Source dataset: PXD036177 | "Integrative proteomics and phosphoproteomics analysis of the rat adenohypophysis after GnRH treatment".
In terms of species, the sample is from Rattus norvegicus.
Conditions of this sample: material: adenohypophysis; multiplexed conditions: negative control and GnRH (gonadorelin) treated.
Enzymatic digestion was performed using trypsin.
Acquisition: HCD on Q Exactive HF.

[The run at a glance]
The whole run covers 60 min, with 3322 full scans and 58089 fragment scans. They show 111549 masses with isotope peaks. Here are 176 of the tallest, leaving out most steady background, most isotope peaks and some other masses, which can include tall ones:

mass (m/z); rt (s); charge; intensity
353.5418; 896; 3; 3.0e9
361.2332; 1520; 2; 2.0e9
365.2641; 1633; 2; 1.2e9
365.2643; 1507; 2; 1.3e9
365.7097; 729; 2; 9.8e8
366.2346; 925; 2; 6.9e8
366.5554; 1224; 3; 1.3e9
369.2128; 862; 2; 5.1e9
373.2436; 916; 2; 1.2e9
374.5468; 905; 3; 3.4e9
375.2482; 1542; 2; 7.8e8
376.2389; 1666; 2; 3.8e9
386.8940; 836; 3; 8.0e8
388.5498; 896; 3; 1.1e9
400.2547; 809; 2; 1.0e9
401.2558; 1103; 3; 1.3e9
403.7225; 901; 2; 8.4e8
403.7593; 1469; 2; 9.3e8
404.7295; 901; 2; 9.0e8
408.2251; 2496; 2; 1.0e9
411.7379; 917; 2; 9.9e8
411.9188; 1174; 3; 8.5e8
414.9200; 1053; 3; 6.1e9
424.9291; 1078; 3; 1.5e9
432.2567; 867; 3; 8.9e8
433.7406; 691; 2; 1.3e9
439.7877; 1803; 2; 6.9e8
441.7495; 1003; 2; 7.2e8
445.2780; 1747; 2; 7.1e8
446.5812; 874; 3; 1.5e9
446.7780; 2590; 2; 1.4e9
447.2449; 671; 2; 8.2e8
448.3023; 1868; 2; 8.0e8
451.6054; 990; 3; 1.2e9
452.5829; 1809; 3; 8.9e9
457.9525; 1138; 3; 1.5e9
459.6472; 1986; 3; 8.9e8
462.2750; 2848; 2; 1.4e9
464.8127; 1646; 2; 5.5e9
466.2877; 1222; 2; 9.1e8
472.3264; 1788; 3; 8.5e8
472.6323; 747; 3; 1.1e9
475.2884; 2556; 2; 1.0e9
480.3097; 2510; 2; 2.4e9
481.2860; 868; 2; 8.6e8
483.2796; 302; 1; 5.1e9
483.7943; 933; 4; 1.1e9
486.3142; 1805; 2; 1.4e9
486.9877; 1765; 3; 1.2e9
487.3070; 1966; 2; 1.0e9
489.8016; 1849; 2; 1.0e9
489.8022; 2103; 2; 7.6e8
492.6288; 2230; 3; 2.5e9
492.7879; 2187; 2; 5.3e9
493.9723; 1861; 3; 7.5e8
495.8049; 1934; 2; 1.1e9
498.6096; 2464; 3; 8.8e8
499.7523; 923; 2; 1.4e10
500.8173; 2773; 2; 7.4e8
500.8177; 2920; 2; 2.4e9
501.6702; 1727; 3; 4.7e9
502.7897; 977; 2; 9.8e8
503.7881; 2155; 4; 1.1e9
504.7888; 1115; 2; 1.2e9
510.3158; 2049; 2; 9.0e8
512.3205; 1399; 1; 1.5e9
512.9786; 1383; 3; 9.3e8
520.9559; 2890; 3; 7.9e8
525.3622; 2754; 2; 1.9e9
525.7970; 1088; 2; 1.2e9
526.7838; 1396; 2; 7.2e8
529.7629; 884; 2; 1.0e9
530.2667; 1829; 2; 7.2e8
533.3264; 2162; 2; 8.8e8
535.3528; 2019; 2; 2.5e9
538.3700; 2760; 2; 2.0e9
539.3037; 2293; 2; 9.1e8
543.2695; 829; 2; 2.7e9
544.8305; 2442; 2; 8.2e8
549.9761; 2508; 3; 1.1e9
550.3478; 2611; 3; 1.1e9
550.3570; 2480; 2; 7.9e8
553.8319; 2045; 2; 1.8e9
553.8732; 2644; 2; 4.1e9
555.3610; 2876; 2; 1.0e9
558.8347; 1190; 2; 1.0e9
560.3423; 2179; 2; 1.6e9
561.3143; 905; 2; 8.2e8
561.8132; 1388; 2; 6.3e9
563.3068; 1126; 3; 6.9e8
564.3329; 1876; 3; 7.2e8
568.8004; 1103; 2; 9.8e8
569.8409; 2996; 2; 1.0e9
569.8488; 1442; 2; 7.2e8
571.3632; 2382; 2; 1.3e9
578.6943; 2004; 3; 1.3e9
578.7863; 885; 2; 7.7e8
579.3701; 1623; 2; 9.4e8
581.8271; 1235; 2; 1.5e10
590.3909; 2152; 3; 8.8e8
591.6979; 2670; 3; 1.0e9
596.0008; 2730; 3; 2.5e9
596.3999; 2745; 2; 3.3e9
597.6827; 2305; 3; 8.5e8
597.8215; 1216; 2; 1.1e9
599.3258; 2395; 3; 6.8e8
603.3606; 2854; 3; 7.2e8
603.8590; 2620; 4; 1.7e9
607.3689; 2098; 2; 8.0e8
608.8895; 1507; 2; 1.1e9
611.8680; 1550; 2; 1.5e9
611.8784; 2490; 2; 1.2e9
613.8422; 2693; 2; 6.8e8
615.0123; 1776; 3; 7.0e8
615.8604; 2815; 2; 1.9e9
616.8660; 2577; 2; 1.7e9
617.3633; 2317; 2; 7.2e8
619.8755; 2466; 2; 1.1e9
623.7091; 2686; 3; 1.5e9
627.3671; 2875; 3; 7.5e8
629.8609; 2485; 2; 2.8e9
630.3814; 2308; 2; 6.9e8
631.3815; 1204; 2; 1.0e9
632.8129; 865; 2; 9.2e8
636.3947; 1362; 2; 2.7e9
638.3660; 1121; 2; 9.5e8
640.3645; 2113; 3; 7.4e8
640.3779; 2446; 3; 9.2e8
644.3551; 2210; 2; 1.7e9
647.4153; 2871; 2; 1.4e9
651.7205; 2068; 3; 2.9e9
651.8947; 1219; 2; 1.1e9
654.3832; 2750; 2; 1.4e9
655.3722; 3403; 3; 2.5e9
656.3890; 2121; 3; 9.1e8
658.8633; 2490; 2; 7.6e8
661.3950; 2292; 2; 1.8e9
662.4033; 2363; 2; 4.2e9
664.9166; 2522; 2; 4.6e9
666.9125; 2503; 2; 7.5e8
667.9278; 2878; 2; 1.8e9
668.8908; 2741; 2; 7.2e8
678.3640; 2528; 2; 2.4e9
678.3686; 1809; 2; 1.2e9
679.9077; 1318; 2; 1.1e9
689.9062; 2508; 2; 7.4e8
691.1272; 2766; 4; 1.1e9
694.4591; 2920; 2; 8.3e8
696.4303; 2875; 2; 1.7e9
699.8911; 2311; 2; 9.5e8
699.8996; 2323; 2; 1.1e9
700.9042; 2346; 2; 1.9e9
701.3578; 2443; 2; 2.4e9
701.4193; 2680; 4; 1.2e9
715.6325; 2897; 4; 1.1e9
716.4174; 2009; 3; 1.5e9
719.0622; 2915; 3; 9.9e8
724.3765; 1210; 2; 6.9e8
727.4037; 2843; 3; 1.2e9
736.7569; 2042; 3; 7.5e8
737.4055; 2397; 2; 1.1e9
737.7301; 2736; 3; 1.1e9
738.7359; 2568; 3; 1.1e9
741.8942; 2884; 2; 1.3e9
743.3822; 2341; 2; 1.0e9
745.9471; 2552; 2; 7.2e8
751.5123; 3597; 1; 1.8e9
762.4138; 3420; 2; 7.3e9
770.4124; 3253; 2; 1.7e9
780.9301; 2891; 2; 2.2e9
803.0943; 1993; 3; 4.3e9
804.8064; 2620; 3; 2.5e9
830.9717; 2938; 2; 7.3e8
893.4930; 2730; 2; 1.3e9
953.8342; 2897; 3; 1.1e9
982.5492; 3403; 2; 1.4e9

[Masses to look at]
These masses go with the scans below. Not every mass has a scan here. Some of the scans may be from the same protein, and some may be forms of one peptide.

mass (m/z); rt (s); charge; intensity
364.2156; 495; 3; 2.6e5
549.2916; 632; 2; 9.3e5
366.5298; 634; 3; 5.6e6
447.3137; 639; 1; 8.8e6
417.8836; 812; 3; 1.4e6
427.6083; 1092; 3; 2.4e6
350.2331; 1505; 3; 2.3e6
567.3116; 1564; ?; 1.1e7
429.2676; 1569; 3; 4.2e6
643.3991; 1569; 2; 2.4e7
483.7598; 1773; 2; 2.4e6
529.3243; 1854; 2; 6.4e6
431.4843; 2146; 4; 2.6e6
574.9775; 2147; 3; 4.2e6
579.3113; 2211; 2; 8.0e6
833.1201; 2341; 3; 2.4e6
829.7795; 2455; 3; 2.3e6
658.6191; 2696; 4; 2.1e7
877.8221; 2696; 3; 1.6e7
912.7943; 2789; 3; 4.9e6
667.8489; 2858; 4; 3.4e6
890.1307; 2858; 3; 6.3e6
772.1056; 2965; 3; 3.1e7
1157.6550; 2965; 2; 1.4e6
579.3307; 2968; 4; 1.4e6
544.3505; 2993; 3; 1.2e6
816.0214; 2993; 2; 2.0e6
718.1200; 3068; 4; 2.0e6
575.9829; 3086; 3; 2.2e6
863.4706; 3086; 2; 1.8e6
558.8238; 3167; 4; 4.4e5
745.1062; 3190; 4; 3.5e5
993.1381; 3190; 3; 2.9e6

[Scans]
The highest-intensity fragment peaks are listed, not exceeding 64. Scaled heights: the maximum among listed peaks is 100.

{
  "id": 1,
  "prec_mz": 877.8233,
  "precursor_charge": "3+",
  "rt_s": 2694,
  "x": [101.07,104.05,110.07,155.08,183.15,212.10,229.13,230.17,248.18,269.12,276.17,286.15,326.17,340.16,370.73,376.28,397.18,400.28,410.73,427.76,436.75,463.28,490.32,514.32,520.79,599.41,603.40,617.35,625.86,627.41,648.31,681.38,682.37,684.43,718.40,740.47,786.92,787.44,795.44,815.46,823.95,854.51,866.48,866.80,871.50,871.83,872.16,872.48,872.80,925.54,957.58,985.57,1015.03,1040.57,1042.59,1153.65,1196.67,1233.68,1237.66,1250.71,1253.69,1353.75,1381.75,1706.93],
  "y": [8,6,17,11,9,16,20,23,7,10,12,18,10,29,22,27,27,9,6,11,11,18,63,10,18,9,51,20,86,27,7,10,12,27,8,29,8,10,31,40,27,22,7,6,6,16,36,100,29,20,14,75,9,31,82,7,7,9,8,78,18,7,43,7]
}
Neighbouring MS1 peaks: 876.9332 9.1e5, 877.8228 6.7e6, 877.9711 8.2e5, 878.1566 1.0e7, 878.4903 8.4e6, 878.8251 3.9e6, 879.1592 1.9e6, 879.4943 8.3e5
Annotation: 101.07 is Q immonium, 104.05 is M immonium, 110.07 is H immonium, 155.08 is internal-GP, 212.10 is internal-GPG, 230.17 is intact tag, 269.12 is internal-GPGG, 326.17 is internal-PID, 340.16 is internal-PGGQ, 370.73 is y4²⁺, 376.28 is y1, 400.28 is b2, 427.76 is y5²⁺, 463.28 is y6²⁺, 490.32 is y2, 514.32 is b4, 520.79 is y7²⁺, 599.41 is a5, 603.40 is y3, 617.35 is y9-NH3²⁺, 625.86 is y9²⁺, 627.41 is b5, 648.31 is internal-PIDANH, 681.38 is y10-NH3²⁺, 684.43 is b6, 718.40 is y11²⁺, 740.47 is y4, 786.92 is y13-NH3²⁺, 795.44 is y13²⁺, 815.46 is b7, 823.95 is y14²⁺, 854.51 is y5, 872.48 is b8, 925.54 is y6, 957.58 is a9, 985.57 is b9, 1015.03 is b20²⁺, 1040.57 is y7, 1042.59 is b10, 1153.65 is y8, 1196.67 is b12, 1233.68 is y9-NH3, 1250.71 is y9, 1253.69 is b13, 1353.75 is a14, 1381.75 is b14, 1706.93 is b17
Interpretation: (tmt)-GLGGIGMGLGPGGQPIDANHLNK(tmt)
ID confidence: 0.99
Close rivals: none found
From: Heterogeneous nuclear ribonucleoprotein M (Hnrnpm, Q62826)

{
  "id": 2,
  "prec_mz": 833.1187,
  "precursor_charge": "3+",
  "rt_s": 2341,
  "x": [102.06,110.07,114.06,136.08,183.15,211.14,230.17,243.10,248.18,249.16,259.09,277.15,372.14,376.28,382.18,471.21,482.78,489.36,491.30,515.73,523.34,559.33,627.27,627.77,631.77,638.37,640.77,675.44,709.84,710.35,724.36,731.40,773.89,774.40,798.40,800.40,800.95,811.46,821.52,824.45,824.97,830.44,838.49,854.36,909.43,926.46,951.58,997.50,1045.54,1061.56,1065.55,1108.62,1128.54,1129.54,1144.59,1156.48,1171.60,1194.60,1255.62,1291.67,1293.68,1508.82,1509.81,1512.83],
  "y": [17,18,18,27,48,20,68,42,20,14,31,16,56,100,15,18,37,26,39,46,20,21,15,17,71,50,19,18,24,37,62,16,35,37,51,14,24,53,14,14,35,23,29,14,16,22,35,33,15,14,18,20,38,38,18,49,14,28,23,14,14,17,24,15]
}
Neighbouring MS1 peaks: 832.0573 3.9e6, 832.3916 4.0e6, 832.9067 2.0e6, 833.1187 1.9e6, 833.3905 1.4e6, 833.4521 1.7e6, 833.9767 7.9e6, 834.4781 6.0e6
Annotation: 102.06 is E immonium, 110.07 is H immonium, 136.08 is Y immonium, 230.17 is intact tag, 376.28 is y1, 482.78 is b4²⁺, 489.36 is y2, 724.36 is b8²⁺, 773.89 is b9²⁺, 830.44 is b10²⁺, 838.49 is y5, 951.58 is y6
Interpretation: (tmt)-DK(tmt)FN(deam)EC(cam)GHVLYADIK(tmt)
ID confidence: 0.70
Close rivals: none found
From: Heterogeneous nuclear ribonucleoprotein M (Hnrnpm, Q62826), if the peptide is right

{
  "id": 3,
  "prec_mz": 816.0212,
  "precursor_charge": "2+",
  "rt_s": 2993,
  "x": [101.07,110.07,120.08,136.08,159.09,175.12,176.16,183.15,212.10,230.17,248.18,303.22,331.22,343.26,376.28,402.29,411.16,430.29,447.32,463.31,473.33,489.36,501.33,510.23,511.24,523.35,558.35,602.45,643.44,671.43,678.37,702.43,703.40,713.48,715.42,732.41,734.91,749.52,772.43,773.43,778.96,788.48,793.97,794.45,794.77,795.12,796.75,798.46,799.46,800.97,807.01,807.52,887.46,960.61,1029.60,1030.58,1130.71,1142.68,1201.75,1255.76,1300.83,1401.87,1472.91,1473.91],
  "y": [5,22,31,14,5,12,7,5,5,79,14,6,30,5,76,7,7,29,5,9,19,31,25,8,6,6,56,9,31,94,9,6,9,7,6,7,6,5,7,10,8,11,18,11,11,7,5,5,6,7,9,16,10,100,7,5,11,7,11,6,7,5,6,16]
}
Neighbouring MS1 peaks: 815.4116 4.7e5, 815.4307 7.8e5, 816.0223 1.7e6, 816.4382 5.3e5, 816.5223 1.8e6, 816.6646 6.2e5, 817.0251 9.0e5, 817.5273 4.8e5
Annotation: 120.08 is F immonium, 212.10 is internal-PN, 230.17 is intact tag, 303.22 is a1, 331.22 is b1, 376.28 is y1, 402.29 is a2, 430.29 is b2, 473.33 is a3, 489.36 is y2, 501.33 is b3, 558.35 is b4, 602.45 is y3, 643.44 is a5, 671.43 is b5, 749.52 is y4, 807.01 is prec-H2O²⁺, 960.61 is y6, 1029.60 is b8, 1130.71 is y8, 1142.68 is b9, 1201.75 is y9, 1255.76 is b10, 1300.83 is y10
Interpretation: (tmt)-TVAGIPNFILK(tmt)
ID confidence: 0.99
Close rivals: none found
From: Focadhesin (Focad, F1LU27)

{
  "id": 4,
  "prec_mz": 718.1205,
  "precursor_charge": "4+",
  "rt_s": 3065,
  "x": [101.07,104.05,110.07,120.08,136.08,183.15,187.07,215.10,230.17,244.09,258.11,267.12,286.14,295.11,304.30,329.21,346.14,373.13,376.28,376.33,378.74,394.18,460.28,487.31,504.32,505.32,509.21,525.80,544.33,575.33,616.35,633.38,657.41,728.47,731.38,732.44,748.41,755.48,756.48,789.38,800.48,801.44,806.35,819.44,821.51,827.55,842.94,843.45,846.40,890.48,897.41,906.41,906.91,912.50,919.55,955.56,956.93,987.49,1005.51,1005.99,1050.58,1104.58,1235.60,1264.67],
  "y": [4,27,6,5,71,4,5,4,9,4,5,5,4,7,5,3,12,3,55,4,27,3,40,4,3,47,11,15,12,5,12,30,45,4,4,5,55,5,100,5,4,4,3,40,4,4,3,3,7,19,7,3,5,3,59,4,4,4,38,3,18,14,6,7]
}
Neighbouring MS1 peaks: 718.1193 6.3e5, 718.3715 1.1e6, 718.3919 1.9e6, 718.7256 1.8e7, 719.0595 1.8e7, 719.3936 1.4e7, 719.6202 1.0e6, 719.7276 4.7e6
Annotation: none
Interpretation: none found
Some peaks fit a peptide that may have been co-isolated: (tmt)-GVSAIVYMVDAADQEK(tmt), charge 3, m/z 718.73; its peaks: 376.28 is y1, 505.32 is y2, 544.33 is b4, 633.38 is y3, 657.41 is b5, 748.41 is y4, 756.48 is b6, 819.44 is y5, 890.48 is y6, 919.55 is b7, 1005.51 is y7, 1050.58 is b8, 1104.58 is y8

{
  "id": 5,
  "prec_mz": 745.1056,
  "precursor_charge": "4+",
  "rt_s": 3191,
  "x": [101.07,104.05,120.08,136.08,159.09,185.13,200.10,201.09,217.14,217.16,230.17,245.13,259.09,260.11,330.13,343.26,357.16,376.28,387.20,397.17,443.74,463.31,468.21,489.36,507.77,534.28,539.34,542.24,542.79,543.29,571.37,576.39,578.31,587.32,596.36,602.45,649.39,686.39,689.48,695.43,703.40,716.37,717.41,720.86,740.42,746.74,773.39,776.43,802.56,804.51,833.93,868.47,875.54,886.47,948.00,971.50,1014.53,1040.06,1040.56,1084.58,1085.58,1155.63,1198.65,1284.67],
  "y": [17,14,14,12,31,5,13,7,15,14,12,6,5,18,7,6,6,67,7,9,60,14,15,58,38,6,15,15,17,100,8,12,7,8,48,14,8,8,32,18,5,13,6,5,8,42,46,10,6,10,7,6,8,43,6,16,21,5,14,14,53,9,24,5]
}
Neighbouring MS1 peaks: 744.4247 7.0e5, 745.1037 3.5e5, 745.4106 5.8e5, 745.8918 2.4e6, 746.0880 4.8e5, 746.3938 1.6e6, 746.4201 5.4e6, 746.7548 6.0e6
Annotation: 101.07 is Q immonium, 104.05 is M immonium, 136.08 is Y immonium, 159.09 is W immonium, 230.17 is intact tag, 357.16 is b3, 376.28 is y1, 539.34 is y2, 542.24 is b5, 596.36 is y3, 695.43 is y4
Interpretation: (ac)-AGWNAYIDSLM(ox)ADGTC(cam)QDAAIVGYK(tmt)
ID confidence: 0.90
Close rivals: none found
From: Profilin-1 (Pfn1, P62963)

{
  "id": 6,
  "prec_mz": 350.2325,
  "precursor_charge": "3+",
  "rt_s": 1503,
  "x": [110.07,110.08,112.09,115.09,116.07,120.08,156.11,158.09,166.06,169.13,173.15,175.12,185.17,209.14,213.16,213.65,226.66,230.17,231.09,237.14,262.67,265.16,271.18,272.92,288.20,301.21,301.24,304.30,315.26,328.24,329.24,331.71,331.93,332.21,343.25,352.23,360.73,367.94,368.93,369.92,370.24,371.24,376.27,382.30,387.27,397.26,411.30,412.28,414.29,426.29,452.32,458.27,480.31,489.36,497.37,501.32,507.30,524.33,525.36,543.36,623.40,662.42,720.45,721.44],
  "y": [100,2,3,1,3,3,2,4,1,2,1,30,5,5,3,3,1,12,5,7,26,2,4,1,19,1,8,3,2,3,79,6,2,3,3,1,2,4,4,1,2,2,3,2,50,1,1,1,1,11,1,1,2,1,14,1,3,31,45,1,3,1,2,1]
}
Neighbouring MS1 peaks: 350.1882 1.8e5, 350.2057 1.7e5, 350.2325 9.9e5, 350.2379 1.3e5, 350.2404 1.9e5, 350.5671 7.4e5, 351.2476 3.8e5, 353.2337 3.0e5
Annotation: 110.07 is H immonium, 112.09 is R-NH3 immonium, 158.09 is y1-NH3, 175.12 is y1, 185.17 is internal-VI-CO, 209.14 is internal-VH-CO, 213.16 is internal-VI, 230.17 is intact tag, 237.14 is internal-VH, 262.67 is y4²⁺, 271.18 is y2-NH3, 288.20 is y2, 301.24 is a1, 329.24 is b1, 331.71 is b4²⁺, 360.73 is y6²⁺, 370.24 is y3-NH3, 387.27 is y3, 426.29 is b2, 497.37 is a3, 507.30 is y4-NH3, 524.33 is y4, 525.36 is b3, 623.40 is y5, 662.42 is b4, 720.45 is y6
Interpretation: (tmt)-VPVHVIR
ID confidence: 0.99
Close rivals: none found
From: Polypeptide N-acetylgalactosaminyltransferase 1 (Galnt1, Q10473)

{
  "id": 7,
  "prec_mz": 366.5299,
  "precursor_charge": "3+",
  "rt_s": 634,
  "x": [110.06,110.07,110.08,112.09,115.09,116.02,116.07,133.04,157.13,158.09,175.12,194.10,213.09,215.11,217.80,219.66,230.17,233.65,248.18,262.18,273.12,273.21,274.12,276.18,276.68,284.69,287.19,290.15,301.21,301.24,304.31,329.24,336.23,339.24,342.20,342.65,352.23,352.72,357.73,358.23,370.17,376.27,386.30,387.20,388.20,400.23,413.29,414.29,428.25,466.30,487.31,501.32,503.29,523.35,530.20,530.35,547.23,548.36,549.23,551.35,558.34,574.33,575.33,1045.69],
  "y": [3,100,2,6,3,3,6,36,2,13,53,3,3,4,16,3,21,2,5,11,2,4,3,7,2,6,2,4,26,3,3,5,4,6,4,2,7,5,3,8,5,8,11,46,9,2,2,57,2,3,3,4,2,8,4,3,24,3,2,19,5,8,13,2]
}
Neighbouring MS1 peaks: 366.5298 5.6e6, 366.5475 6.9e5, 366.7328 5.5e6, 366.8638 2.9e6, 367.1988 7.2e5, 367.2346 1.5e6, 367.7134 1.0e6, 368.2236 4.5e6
Annotation: 110.07 is H immonium, 112.09 is R-NH3 immonium, 133.04 is C(cam) immonium, 158.09 is y1-NH3, 175.12 is y1, 194.10 is y3²⁺, 213.09 is internal-PD, 230.17 is intact tag, 273.12 is y2-NH3, 273.21 is a1, 274.12 is y4²⁺, 276.18 is b3²⁺, 290.15 is y2, 301.21 is b1, 342.65 is y5²⁺, 370.17 is y3-NH3, 386.30 is a2, 387.20 is y3, 414.29 is b2, 523.35 is a3, 530.20 is y4-NH3, 547.23 is y4, 551.35 is b3
Interpretation: (tmt)-ALHC(cam)PDR
ID confidence: 0.99
Close rivals: none found
From: Family with sequence similarity 98, member C (Fam98c, F1LQ27)

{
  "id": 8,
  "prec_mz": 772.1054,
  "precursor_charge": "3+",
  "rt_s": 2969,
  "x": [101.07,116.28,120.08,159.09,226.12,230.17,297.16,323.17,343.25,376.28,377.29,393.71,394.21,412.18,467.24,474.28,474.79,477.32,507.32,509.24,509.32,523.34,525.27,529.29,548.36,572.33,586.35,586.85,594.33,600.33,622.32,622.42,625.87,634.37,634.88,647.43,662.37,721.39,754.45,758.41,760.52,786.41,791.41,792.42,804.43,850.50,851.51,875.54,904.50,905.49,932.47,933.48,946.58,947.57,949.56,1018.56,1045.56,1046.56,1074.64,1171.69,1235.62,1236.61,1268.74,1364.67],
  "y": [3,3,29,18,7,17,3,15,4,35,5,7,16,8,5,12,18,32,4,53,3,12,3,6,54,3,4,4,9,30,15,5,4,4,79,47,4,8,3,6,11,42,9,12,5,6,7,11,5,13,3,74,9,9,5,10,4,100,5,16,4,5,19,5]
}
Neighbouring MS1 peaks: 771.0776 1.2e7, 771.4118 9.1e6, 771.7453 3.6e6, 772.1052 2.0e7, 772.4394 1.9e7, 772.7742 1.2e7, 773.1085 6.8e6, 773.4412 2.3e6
Annotation: 101.07 is Q immonium, 120.08 is F immonium, 159.09 is W immonium, 226.12 is internal-PQ, 230.17 is intact tag, 297.16 is internal-PQA, 323.17 is internal-PPQ, 376.28 is y1, 394.21 is internal-PPQA, 412.18 is internal-PQAD, 477.32 is y2, 509.24 is internal-PPQAD, 525.27 is internal-PQADI, 529.29 is b3, 548.36 is y3, 572.33 is a4, 586.35 is y9²⁺, 586.85 is y9²⁺ iso1, 600.33 is b4, 622.32 is internal-PPQADI, 625.87 is y10-H2O²⁺, 634.88 is y10²⁺, 647.43 is y4, 758.41 is a5, 760.52 is y5, 786.41 is b5, 875.54 is y6, 933.48 is b6, 946.58 is y7, 1046.56 is b7, 1074.64 is y8, 1171.69 is y9, 1268.74 is y10
Interpretation: (tmt)-GQNAWFLPPQADIVATK(tmt)
ID confidence: 0.99
Close rivals: none found
From: Amino acid transporter heavy chain SLC3A2 (Slc3a2, Q794F9)

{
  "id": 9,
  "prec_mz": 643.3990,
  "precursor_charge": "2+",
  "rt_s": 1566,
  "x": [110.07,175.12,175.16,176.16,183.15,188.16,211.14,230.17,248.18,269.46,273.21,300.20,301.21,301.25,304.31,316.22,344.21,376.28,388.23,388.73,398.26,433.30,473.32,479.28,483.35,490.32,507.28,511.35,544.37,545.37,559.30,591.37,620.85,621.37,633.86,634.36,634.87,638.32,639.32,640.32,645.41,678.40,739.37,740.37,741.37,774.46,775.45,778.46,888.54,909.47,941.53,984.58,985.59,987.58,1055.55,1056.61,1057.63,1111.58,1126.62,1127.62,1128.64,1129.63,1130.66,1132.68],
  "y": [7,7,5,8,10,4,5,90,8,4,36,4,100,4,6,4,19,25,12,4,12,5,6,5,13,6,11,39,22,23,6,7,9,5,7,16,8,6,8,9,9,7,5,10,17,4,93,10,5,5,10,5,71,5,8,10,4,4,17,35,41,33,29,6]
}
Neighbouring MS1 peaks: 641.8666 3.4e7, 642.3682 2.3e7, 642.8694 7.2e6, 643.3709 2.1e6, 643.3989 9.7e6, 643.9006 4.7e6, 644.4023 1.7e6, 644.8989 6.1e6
Annotation: 183.15 is internal-PI-CO, 211.14 is internal-PI, 230.17 is intact tag, 273.21 is a1, 301.21 is b1, 376.28 is y1, 388.23 is y5²⁺, 398.26 is b2, 483.35 is a3, 490.32 is y2, 511.35 is b3, 591.37 is y3, 678.40 is y4, 775.45 is y5, 778.46 is b6-H2O, 888.54 is y6, 985.59 is y7
Interpretation: (tmt)-APIPSTNK(tmt)
ID confidence: 0.99
Close rivals: none found
From: Mannosidase beta like (Manbal, A0A8I5ZL12)
Likely also present: (tmt)-NYMTPAK(tmt), charge 2, m/z 641.87; its peaks: 507.28 is b2, 544.37 is y3, 638.32 is b3, 645.41 is y4, 739.37 is b4

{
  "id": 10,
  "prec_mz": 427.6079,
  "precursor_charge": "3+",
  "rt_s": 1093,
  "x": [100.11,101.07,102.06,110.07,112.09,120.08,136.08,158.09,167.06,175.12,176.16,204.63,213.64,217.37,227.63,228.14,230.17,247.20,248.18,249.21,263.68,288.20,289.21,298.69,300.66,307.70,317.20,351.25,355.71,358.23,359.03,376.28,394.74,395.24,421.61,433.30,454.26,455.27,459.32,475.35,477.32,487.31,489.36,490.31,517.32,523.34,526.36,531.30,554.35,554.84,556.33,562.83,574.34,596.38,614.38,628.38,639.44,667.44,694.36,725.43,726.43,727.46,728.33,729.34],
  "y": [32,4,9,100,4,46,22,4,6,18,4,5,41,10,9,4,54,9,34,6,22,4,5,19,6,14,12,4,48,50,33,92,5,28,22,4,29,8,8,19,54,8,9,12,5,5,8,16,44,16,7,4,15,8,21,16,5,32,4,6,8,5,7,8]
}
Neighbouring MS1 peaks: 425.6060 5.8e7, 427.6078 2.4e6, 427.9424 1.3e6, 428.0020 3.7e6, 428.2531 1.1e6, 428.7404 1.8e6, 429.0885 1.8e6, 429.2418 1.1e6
Annotation: 101.07 is Q immonium, 110.07 is H immonium, 230.17 is intact tag, 298.69 is y3-H2O²⁺, 307.70 is y3²⁺, 358.23 is b1, 376.28 is y1, 421.61 is prec-H2O³⁺, 459.32 is y2-H2O, 477.32 is y2, 526.36 is a3, 554.35 is b3, 596.38 is y3-H2O, 614.38 is y3, 639.44 is a4, 667.44 is b4, 727.46 is y4
Interpretation: (tmt)-QPVIHTK(tmt)
ID confidence: 0.99
Close rivals: none found
From: Very low-density lipoprotein receptor (Vldlr, P98166)

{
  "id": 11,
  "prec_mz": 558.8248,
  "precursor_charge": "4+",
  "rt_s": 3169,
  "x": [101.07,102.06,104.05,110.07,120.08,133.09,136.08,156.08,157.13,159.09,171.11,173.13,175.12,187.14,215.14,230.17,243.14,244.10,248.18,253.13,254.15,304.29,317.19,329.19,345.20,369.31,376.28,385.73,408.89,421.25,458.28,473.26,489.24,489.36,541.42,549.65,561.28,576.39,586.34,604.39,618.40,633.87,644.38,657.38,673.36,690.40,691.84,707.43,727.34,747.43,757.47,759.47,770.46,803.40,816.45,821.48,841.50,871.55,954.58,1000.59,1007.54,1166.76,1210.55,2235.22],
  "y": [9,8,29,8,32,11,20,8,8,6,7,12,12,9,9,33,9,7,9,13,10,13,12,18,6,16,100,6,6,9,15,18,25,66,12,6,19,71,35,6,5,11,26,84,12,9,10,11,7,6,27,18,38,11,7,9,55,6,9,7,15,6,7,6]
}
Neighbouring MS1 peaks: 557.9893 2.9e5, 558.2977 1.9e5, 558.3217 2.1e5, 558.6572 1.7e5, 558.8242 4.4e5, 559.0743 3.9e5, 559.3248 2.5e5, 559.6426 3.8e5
Annotation: 101.07 is Q immonium, 102.06 is E immonium, 104.05 is M immonium, 171.11 is internal-IG, 187.14 is internal-TL-CO, 215.14 is internal-TL, 230.17 is intact tag, 244.10 is internal-EN, 376.28 is y1, 473.26 is b2, 489.36 is y2, 576.39 is y3, 586.34 is b3, 657.38 is b4, 690.40 is y4-NH3, 707.43 is y4, 770.46 is b5, 821.48 is y5, 841.50 is b6, 954.58 is b7, 1007.54 is y7
Interpretation: (tmt)-DQLALAIGTLGENMSLK(tmt)
ID confidence: 0.99
Close rivals: none found
From: Elongation factor Ts, mitochondrial (Tsfm, Q9QYU2)

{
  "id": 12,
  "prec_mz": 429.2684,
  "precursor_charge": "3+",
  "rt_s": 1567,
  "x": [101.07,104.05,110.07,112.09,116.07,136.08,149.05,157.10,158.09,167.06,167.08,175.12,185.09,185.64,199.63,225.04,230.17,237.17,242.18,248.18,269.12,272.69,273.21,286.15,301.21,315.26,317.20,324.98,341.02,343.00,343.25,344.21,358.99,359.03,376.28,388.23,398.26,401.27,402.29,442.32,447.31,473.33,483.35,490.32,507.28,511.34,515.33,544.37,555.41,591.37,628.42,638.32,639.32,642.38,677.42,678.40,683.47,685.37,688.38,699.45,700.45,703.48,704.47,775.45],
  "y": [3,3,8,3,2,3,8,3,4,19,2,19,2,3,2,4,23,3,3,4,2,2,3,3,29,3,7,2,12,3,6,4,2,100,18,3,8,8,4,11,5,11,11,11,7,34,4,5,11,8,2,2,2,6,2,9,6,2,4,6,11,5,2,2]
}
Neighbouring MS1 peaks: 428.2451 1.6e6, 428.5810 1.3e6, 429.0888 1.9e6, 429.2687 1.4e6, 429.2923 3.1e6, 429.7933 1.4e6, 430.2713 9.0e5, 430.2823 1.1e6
Same neutral mass as scan 9, at another charge and at about the same time. The peaks in common include that scan's b2, b3, y1, y2, y3, y4, y5 and y5²⁺.
Annotation: 230.17 is intact tag, 273.21 is a1, 301.21 is b1, 376.28 is y1, 388.23 is y5²⁺, 398.26 is b2, 483.35 is a3, 490.32 is y2, 511.34 is b3, 591.37 is y3, 677.42 is b5-H2O, 678.40 is y4, 775.45 is y5
Interpretation: (tmt)-APIPSTNK(tmt)
ID confidence: 0.99
Close rivals: none found
From: Mannosidase beta like (Manbal, A0A8I5ZL12)

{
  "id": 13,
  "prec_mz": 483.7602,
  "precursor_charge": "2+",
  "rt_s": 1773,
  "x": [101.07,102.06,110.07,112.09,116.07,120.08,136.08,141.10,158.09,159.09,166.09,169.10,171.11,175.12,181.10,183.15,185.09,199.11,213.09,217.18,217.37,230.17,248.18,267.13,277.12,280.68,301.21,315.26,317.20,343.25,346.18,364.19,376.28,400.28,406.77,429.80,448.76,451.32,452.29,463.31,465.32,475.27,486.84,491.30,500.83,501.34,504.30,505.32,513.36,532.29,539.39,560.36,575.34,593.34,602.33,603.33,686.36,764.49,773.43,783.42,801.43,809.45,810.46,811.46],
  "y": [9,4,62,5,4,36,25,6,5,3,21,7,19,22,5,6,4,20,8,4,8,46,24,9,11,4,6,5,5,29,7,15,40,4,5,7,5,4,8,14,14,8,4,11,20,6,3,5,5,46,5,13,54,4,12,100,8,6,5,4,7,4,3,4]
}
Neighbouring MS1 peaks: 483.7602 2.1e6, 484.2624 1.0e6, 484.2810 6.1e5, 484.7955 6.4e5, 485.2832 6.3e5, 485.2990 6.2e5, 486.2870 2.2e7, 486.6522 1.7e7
Annotation: 120.08 is F immonium, 166.09 is y1, 230.17 is intact tag, 267.13 is y2, 317.20 is b1, 346.18 is y3-H2O, 364.19 is y3, 475.27 is b3, 504.30 is a4, 532.29 is b4, 575.34 is a5, 603.33 is b5, 783.42 is b7-H2O, 801.43 is b7
Interpretation: (tmt)-STGGAPTF
ID confidence: 0.99
Close rivals: none found
From: Profilin-1 (Pfn1, P62963)

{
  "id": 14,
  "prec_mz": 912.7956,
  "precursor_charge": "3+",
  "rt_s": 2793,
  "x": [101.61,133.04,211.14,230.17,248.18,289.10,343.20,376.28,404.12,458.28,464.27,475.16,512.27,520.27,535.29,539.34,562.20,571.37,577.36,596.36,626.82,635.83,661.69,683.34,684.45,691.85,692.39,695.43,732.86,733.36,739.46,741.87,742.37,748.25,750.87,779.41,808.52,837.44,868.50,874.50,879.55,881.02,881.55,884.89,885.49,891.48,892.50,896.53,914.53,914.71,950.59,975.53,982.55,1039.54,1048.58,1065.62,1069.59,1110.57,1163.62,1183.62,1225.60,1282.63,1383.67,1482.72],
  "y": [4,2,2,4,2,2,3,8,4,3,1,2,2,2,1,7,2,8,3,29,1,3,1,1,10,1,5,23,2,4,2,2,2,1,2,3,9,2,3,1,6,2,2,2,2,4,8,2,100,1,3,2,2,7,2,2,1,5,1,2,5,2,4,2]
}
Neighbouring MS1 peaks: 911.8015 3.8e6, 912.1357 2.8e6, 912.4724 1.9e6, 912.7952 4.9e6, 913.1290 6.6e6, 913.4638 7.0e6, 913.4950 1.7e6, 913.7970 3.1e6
Compared with scan 5, the neutral mass is about 241.03 Da lighter. The peaks in common include scan 5's y1, y2, y3 and y4.
Annotation: 133.04 is C(cam) immonium, 230.17 is intact tag, 376.28 is y1, 404.12 is internal-C(cam)QD, 464.27 is b2, 475.16 is internal-C(cam)QDA, 539.34 is y2, 577.36 is b3, 596.36 is y3, 692.39 is b4, 695.43 is y4, 779.41 is b5, 808.52 is y5, 879.55 is y6, 892.50 is b6, 950.59 is y7, 975.53 is b7-CH4SO, 1039.54 is b7, 1065.62 is y8, 1110.57 is b8, 1225.60 is b9, 1282.63 is b10, 1383.67 is b11
Interpretation: (tmt)-AYIDSLM(ox)ADGTC(cam)QDAAIVGYK(tmt)
ID confidence: 0.99
Close rivals: none found
From: Profilin-1 (Pfn1, P62963)

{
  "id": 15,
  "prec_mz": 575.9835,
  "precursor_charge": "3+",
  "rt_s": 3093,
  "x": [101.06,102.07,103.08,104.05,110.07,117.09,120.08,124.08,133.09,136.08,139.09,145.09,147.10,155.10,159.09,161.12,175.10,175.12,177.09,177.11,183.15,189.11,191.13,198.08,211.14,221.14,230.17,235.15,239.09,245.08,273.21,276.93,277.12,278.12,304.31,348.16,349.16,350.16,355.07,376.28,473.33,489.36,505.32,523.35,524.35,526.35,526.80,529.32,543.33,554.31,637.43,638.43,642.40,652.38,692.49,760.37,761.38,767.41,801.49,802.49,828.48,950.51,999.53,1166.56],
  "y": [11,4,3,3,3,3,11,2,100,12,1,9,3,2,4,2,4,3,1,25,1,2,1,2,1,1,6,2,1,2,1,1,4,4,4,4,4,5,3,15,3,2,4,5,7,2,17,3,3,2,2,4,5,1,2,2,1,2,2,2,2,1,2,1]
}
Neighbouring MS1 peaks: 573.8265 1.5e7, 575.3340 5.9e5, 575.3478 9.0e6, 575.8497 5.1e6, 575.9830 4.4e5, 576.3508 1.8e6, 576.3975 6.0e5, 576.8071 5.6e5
Annotation: 104.05 is M immonium, 120.08 is F immonium, 159.09 is W immonium, 230.17 is intact tag, 376.28 is y1, 523.35 is y2, 543.33 is b3, 642.40 is b4, 652.38 is y3, 767.41 is y4, 828.48 is b5
Interpretation: (tmt)-LAEVWMDEFK(tmt)
ID confidence: 0.99
Close rivals: none found
From: Polypeptide N-acetylgalactosaminyltransferase 1 (Galnt1, Q10473) (or a close relative)

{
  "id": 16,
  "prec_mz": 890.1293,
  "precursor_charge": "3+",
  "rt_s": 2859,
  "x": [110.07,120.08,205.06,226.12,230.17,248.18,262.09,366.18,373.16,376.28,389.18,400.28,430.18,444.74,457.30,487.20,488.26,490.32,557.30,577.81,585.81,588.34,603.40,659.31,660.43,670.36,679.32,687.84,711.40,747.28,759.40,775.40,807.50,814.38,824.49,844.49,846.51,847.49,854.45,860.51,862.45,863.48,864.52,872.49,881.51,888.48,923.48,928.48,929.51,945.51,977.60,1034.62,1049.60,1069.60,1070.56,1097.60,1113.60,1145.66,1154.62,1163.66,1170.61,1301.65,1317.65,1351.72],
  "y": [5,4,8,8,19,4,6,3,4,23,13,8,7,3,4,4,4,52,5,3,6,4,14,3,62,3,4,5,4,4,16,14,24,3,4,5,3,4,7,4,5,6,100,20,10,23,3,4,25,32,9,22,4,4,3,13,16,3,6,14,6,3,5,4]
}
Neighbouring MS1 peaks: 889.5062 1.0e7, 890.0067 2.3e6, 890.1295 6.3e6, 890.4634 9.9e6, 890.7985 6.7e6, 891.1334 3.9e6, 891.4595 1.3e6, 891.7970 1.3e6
Annotation: 120.08 is F immonium, 205.06 is internal-GM(ox), 226.12 is internal-GPA, 230.17 is intact tag, 262.09 is internal-GM(ox)G, 373.16 is internal-PAGM(ox), 376.28 is y1, 400.28 is b2, 430.18 is internal-PAGM(ox)G, 457.30 is b3, 490.32 is y2, 603.40 is y3, 660.43 is y4, 711.40 is b6-CH4SO, 775.40 is b6, 807.50 is y5, 824.49 is b7-CH4SO, 847.49 is y6-NH3, 864.52 is y6, 881.51 is b8-CH4SO, 888.48 is b7, 928.48 is b8-NH3, 945.51 is b8, 977.60 is y7, 1034.62 is y8, 1049.60 is b10-CH4SO, 1113.60 is b10, 1145.66 is y9-H2O, 1163.66 is y9, 1170.61 is b11, 1317.65 is b12, 1351.72 is y11
Interpretation: (tmt)-GIGM(ox)GNLGPAGM(ox)GMEGIGFGINK(tmt)
ID confidence: 0.98
Close rivals: none found
From: Heterogeneous nuclear ribonucleoprotein M (Hnrnpm, Q62826)

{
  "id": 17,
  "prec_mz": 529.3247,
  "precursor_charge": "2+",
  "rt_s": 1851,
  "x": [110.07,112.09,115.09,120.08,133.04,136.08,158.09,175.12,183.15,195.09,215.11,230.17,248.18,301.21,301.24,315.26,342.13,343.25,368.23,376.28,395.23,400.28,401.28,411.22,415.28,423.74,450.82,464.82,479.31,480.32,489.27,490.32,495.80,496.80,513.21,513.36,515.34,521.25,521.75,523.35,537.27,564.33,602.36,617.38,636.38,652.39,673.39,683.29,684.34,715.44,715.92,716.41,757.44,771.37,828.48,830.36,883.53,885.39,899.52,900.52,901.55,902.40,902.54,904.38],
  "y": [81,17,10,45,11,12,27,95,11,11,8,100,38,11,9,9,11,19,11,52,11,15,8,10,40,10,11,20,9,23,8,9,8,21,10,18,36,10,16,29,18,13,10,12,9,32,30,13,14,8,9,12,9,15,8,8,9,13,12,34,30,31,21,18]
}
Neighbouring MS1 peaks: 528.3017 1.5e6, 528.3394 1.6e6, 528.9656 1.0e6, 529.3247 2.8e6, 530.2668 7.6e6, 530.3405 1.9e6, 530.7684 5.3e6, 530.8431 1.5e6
Annotation: 112.09 is R-NH3 immonium, 133.04 is C(cam) immonium, 158.09 is y1-NH3, 175.12 is y1, 230.17 is intact tag, 301.21 is b1, 368.23 is y3-NH3, 400.28 is b2, 513.36 is b3, 673.39 is b4, 757.44 is y6, 883.53 is b6
Interpretation: (tmt)-AVLC(cam)PIR
ID confidence: 0.90
Close rivals: none found
From: Family with sequence similarity 98, member C (Fam98c, F1LQ27)

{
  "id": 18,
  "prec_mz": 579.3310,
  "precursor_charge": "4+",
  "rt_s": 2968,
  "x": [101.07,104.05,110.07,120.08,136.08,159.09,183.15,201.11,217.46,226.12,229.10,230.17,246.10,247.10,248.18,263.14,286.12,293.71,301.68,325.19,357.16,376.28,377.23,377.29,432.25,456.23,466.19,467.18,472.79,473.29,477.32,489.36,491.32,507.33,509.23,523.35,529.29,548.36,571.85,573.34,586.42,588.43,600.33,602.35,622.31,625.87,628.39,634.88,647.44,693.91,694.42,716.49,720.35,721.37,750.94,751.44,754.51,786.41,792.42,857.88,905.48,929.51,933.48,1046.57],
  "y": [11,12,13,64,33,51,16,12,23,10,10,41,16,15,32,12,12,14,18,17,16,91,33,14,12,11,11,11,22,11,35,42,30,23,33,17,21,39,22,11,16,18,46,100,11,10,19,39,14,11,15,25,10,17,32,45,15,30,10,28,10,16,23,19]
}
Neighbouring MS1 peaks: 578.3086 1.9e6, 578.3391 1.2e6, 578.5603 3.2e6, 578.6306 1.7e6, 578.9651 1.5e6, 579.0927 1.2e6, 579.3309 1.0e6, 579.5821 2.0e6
Same neutral mass as scan 8, at another charge and at about the same time. The peaks in common include that scan's b5, b6, b7, y1, y2, y3, y4 and y10²⁺.
Annotation: 101.07 is Q immonium, 120.08 is F immonium, 159.09 is W immonium, 230.17 is intact tag, 376.28 is y1, 477.32 is y2, 509.23 is internal-PPQAD, 529.29 is b3, 548.36 is y3, 600.33 is b4, 625.87 is y10-H2O²⁺, 634.88 is y10²⁺, 647.44 is y4, 786.41 is b5, 905.48 is a6, 933.48 is b6, 1046.57 is b7
Interpretation: (tmt)-GQNAWFLPPQADIVATK(tmt)
ID confidence: 0.99
Close rivals: none found
From: Amino acid transporter heavy chain SLC3A2 (Slc3a2, Q794F9)

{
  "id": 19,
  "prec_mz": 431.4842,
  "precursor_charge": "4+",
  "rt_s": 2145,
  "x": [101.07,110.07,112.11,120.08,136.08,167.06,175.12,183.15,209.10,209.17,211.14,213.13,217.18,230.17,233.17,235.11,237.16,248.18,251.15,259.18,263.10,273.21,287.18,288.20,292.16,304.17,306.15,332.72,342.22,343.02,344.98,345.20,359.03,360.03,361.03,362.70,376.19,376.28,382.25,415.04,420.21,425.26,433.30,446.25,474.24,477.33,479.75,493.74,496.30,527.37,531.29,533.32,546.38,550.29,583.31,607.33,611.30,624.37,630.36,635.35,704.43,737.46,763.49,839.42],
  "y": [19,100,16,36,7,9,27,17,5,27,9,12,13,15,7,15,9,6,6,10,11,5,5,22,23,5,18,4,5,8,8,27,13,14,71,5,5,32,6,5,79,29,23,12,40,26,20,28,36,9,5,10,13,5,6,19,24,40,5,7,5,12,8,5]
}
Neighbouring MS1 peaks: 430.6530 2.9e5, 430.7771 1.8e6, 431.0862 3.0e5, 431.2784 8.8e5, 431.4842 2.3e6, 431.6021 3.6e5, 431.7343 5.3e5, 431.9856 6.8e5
Annotation: 101.07 is Q immonium, 110.07 is H immonium, 120.08 is F immonium, 175.12 is y1, 209.10 is internal-AH, 213.13 is y3²⁺, 230.17 is intact tag, 235.11 is internal-DF-CO, 251.15 is internal-HL, 263.10 is internal-DF, 288.20 is y2, 304.17 is y5-NH3²⁺, 306.15 is b3²⁺, 345.20 is b1, 362.70 is b4²⁺, 420.21 is b5²⁺, 425.26 is y3, 446.25 is a2, 474.24 is b2, 493.74 is b6²⁺, 496.30 is y4, 550.29 is b7²⁺, 583.31 is a3, 607.33 is y5-NH3, 611.30 is b3, 839.42 is b5
Interpretation: (tmt)-DEHLDFIQAHLR
ID confidence: 0.99
Close rivals: none found
From: Dynein light intermediate chain (Dncli2, A6JXV8)

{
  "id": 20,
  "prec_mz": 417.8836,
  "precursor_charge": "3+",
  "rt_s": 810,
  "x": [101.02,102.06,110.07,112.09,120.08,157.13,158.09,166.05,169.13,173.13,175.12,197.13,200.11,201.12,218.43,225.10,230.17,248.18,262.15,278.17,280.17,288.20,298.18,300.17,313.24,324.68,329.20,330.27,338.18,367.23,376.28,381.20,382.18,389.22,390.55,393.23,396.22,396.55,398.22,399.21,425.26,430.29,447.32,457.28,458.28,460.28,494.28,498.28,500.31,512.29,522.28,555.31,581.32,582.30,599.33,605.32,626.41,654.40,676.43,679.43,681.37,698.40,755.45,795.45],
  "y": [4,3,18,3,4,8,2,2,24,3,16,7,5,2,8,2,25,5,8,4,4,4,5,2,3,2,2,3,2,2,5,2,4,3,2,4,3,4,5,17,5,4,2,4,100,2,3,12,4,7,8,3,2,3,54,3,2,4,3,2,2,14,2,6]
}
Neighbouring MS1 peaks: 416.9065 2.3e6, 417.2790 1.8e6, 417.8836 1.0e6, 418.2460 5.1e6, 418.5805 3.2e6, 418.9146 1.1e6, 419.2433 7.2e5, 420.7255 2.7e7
Annotation: 102.06 is E immonium, 110.07 is H immonium, 112.09 is R-NH3 immonium, 158.09 is y1-NH3, 175.12 is y1, 230.17 is intact tag, 288.20 is y2, 393.23 is b1, 396.55 is prec-CH4SO³⁺, 425.26 is y3, 494.28 is a2, 512.29 is y4, 522.28 is b2, 605.32 is b3-CH4SO
Interpretation: (tmt)-YEM(ox)ASHLR
ID confidence: 0.85
Close rivals: none found
From: Profilin-1 (Pfn1, P62963)

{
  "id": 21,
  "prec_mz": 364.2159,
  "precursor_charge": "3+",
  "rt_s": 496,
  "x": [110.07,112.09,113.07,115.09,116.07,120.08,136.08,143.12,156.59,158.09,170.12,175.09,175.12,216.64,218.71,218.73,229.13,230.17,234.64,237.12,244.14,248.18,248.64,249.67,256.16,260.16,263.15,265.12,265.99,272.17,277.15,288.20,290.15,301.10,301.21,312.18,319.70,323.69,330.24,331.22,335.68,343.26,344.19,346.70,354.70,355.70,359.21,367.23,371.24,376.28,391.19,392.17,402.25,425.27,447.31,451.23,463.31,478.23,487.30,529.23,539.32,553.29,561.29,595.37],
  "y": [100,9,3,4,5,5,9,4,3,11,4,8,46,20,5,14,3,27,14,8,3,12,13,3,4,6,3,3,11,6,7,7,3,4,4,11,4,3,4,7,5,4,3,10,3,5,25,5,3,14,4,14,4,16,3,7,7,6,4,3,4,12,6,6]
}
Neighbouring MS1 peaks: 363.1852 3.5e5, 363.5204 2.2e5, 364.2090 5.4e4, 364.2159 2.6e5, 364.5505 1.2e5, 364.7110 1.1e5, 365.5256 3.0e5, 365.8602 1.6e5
Annotation: 110.07 is H immonium, 112.09 is R-NH3 immonium, 156.59 is y2²⁺, 158.09 is y1-NH3, 175.12 is y1, 230.17 is intact tag, 248.64 is b2²⁺, 277.15 is b3²⁺, 312.18 is y2, 331.22 is a1, 359.21 is b1, 425.27 is y3, 553.29 is b3, 595.37 is y5
Interpretation: (tmt)-EHGIIHR
ID confidence: 0.99
Close rivals: none found
From: Inactive tyrosine-protein kinase PRAG1 (Prag1, D3ZMK9)

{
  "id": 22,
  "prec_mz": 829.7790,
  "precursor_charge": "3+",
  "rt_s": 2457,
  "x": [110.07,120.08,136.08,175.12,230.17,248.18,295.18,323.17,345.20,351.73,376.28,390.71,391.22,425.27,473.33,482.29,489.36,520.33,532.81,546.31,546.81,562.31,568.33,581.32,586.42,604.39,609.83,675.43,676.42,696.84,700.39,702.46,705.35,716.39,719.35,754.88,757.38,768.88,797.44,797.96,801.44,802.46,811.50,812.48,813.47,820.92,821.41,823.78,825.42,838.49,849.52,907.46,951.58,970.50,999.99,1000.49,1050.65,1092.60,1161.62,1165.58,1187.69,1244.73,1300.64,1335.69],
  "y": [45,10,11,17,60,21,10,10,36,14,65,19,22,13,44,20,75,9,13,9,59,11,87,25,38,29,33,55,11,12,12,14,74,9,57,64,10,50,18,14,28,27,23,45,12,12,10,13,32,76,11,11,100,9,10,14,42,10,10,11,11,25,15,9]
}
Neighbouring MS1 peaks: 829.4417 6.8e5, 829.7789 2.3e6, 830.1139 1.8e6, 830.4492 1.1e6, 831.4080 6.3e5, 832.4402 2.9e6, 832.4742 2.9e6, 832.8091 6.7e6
Annotation: 110.07 is H immonium, 120.08 is F immonium, 136.08 is Y immonium, 230.17 is intact tag, 345.20 is b1, 351.73 is b2²⁺, 376.28 is y1, 425.27 is b3²⁺, 482.29 is b4²⁺, 489.36 is y2, 546.81 is b5²⁺, 604.39 is y3, 675.43 is y4, 702.46 is b2, 719.35 is b8²⁺, 768.88 is b9²⁺, 823.78 is prec-H2O³⁺, 825.42 is b10²⁺, 838.49 is y5, 849.52 is b3, 951.58 is y6, 999.99 is b13²⁺, 1000.49 is b13²⁺ iso1, 1050.65 is y7, 1092.60 is b5, 1187.69 is y8, 1244.73 is y9, 1300.64 is b7
Interpretation: (tmt)-DK(tmt)FNEC(triox)GHVLYADIK(tmt)
ID confidence: 0.90
Close rivals: none found
From: Heterogeneous nuclear ribonucleoprotein M (Hnrnpm, Q62826)

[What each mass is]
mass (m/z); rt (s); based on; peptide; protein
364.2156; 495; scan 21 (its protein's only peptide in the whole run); (tmt)-EHGIIHR; Prag1 (rests on one peptide)
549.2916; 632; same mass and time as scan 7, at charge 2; (tmt)-ALHC(cam)PDR; Fam98c
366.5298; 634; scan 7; (tmt)-ALHC(cam)PDR; Fam98c
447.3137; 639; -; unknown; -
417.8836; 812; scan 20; (tmt)-YEM(ox)ASHLR; Pfn1
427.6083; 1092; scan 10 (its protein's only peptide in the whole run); (tmt)-QPVIHTK(tmt); Vldlr (rests on one peptide)
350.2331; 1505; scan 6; (tmt)-VPVHVIR; Galnt1
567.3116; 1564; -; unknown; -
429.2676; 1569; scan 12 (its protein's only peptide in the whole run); (tmt)-APIPSTNK(tmt); Manbal (rests on one peptide)
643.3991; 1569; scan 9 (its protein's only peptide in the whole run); (tmt)-APIPSTNK(tmt); Manbal (rests on one peptide)
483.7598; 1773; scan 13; (tmt)-STGGAPTF; Pfn1
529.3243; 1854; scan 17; (tmt)-AVLC(cam)PIR; Fam98c
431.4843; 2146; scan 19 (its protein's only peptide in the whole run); (tmt)-DEHLDFIQAHLR; Dncli2 (rests on one peptide)
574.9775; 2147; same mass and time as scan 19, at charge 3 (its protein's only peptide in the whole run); (tmt)-DEHLDFIQAHLR; Dncli2 (rests on one peptide)
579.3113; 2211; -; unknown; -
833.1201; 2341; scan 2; (tmt)-DK(tmt)FN(deam)EC(cam)GHVLYADIK(tmt) (uncertain); Hnrnpm, if the peptide is right
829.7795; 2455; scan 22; (tmt)-DK(tmt)FNEC(triox)GHVLYADIK(tmt); Hnrnpm
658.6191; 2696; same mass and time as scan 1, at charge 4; (tmt)-GLGGIGMGLGPGGQPIDANHLNK(tmt); Hnrnpm
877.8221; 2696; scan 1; (tmt)-GLGGIGMGLGPGGQPIDANHLNK(tmt); Hnrnpm
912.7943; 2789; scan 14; (tmt)-AYIDSLM(ox)ADGTC(cam)QDAAIVGYK(tmt); Pfn1
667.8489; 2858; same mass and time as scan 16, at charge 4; (tmt)-GIGM(ox)GNLGPAGM(ox)GMEGIGFGINK(tmt); Hnrnpm
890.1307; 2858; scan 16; (tmt)-GIGM(ox)GNLGPAGM(ox)GMEGIGFGINK(tmt); Hnrnpm
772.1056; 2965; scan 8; (tmt)-GQNAWFLPPQADIVATK(tmt); Slc3a2
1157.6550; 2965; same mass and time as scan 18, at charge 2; (tmt)-GQNAWFLPPQADIVATK(tmt); Slc3a2
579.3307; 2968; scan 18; (tmt)-GQNAWFLPPQADIVATK(tmt); Slc3a2
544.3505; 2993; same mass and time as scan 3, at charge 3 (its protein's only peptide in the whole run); (tmt)-TVAGIPNFILK(tmt); Focad (rests on one peptide)
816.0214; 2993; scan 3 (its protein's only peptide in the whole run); (tmt)-TVAGIPNFILK(tmt); Focad (rests on one peptide)
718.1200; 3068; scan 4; unknown; -
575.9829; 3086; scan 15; (tmt)-LAEVWMDEFK(tmt); Galnt1 (or a close relative)
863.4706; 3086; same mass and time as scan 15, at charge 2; (tmt)-LAEVWMDEFK(tmt); Galnt1 (or a close relative)
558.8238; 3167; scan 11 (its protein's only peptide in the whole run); (tmt)-DQLALAIGTLGENMSLK(tmt); Tsfm (rests on one peptide)
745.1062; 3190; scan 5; (ac)-AGWNAYIDSLM(ox)ADGTC(cam)QDAAIVGYK(tmt); Pfn1
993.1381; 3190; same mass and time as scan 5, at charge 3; (ac)-AGWNAYIDSLM(ox)ADGTC(cam)QDAAIVGYK(tmt); Pfn1

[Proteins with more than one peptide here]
- Scans 1, 16 and 22: 3 peptides of Heterogeneous nuclear ribonucleoprotein M (Hnrnpm, Q62826). These scans cover residues 260-305 and 631-645 of its 690 residues. Scan 2 may belong here too.
- Scans 5, 13, 14 and 20: 4 peptides of Profilin-1 (Pfn1, P62963). These scans cover residues 2-26, 92-99 and 129-136 of its 140 residues.
- Scans 6 and 15: 2 peptides of Polypeptide N-acetylgalactosaminyltransferase 1 (Galnt1, Q10473). These scans cover residues 176-182 and 369-378 of its 559 residues. 1 of the peptides could also come from a close relative.
- Scans 7 and 17: 2 peptides of Family with sequence similarity 98, member C (Fam98c, F1LQ27). These scans cover residues 80-86 and 249-255 of its 344 residues.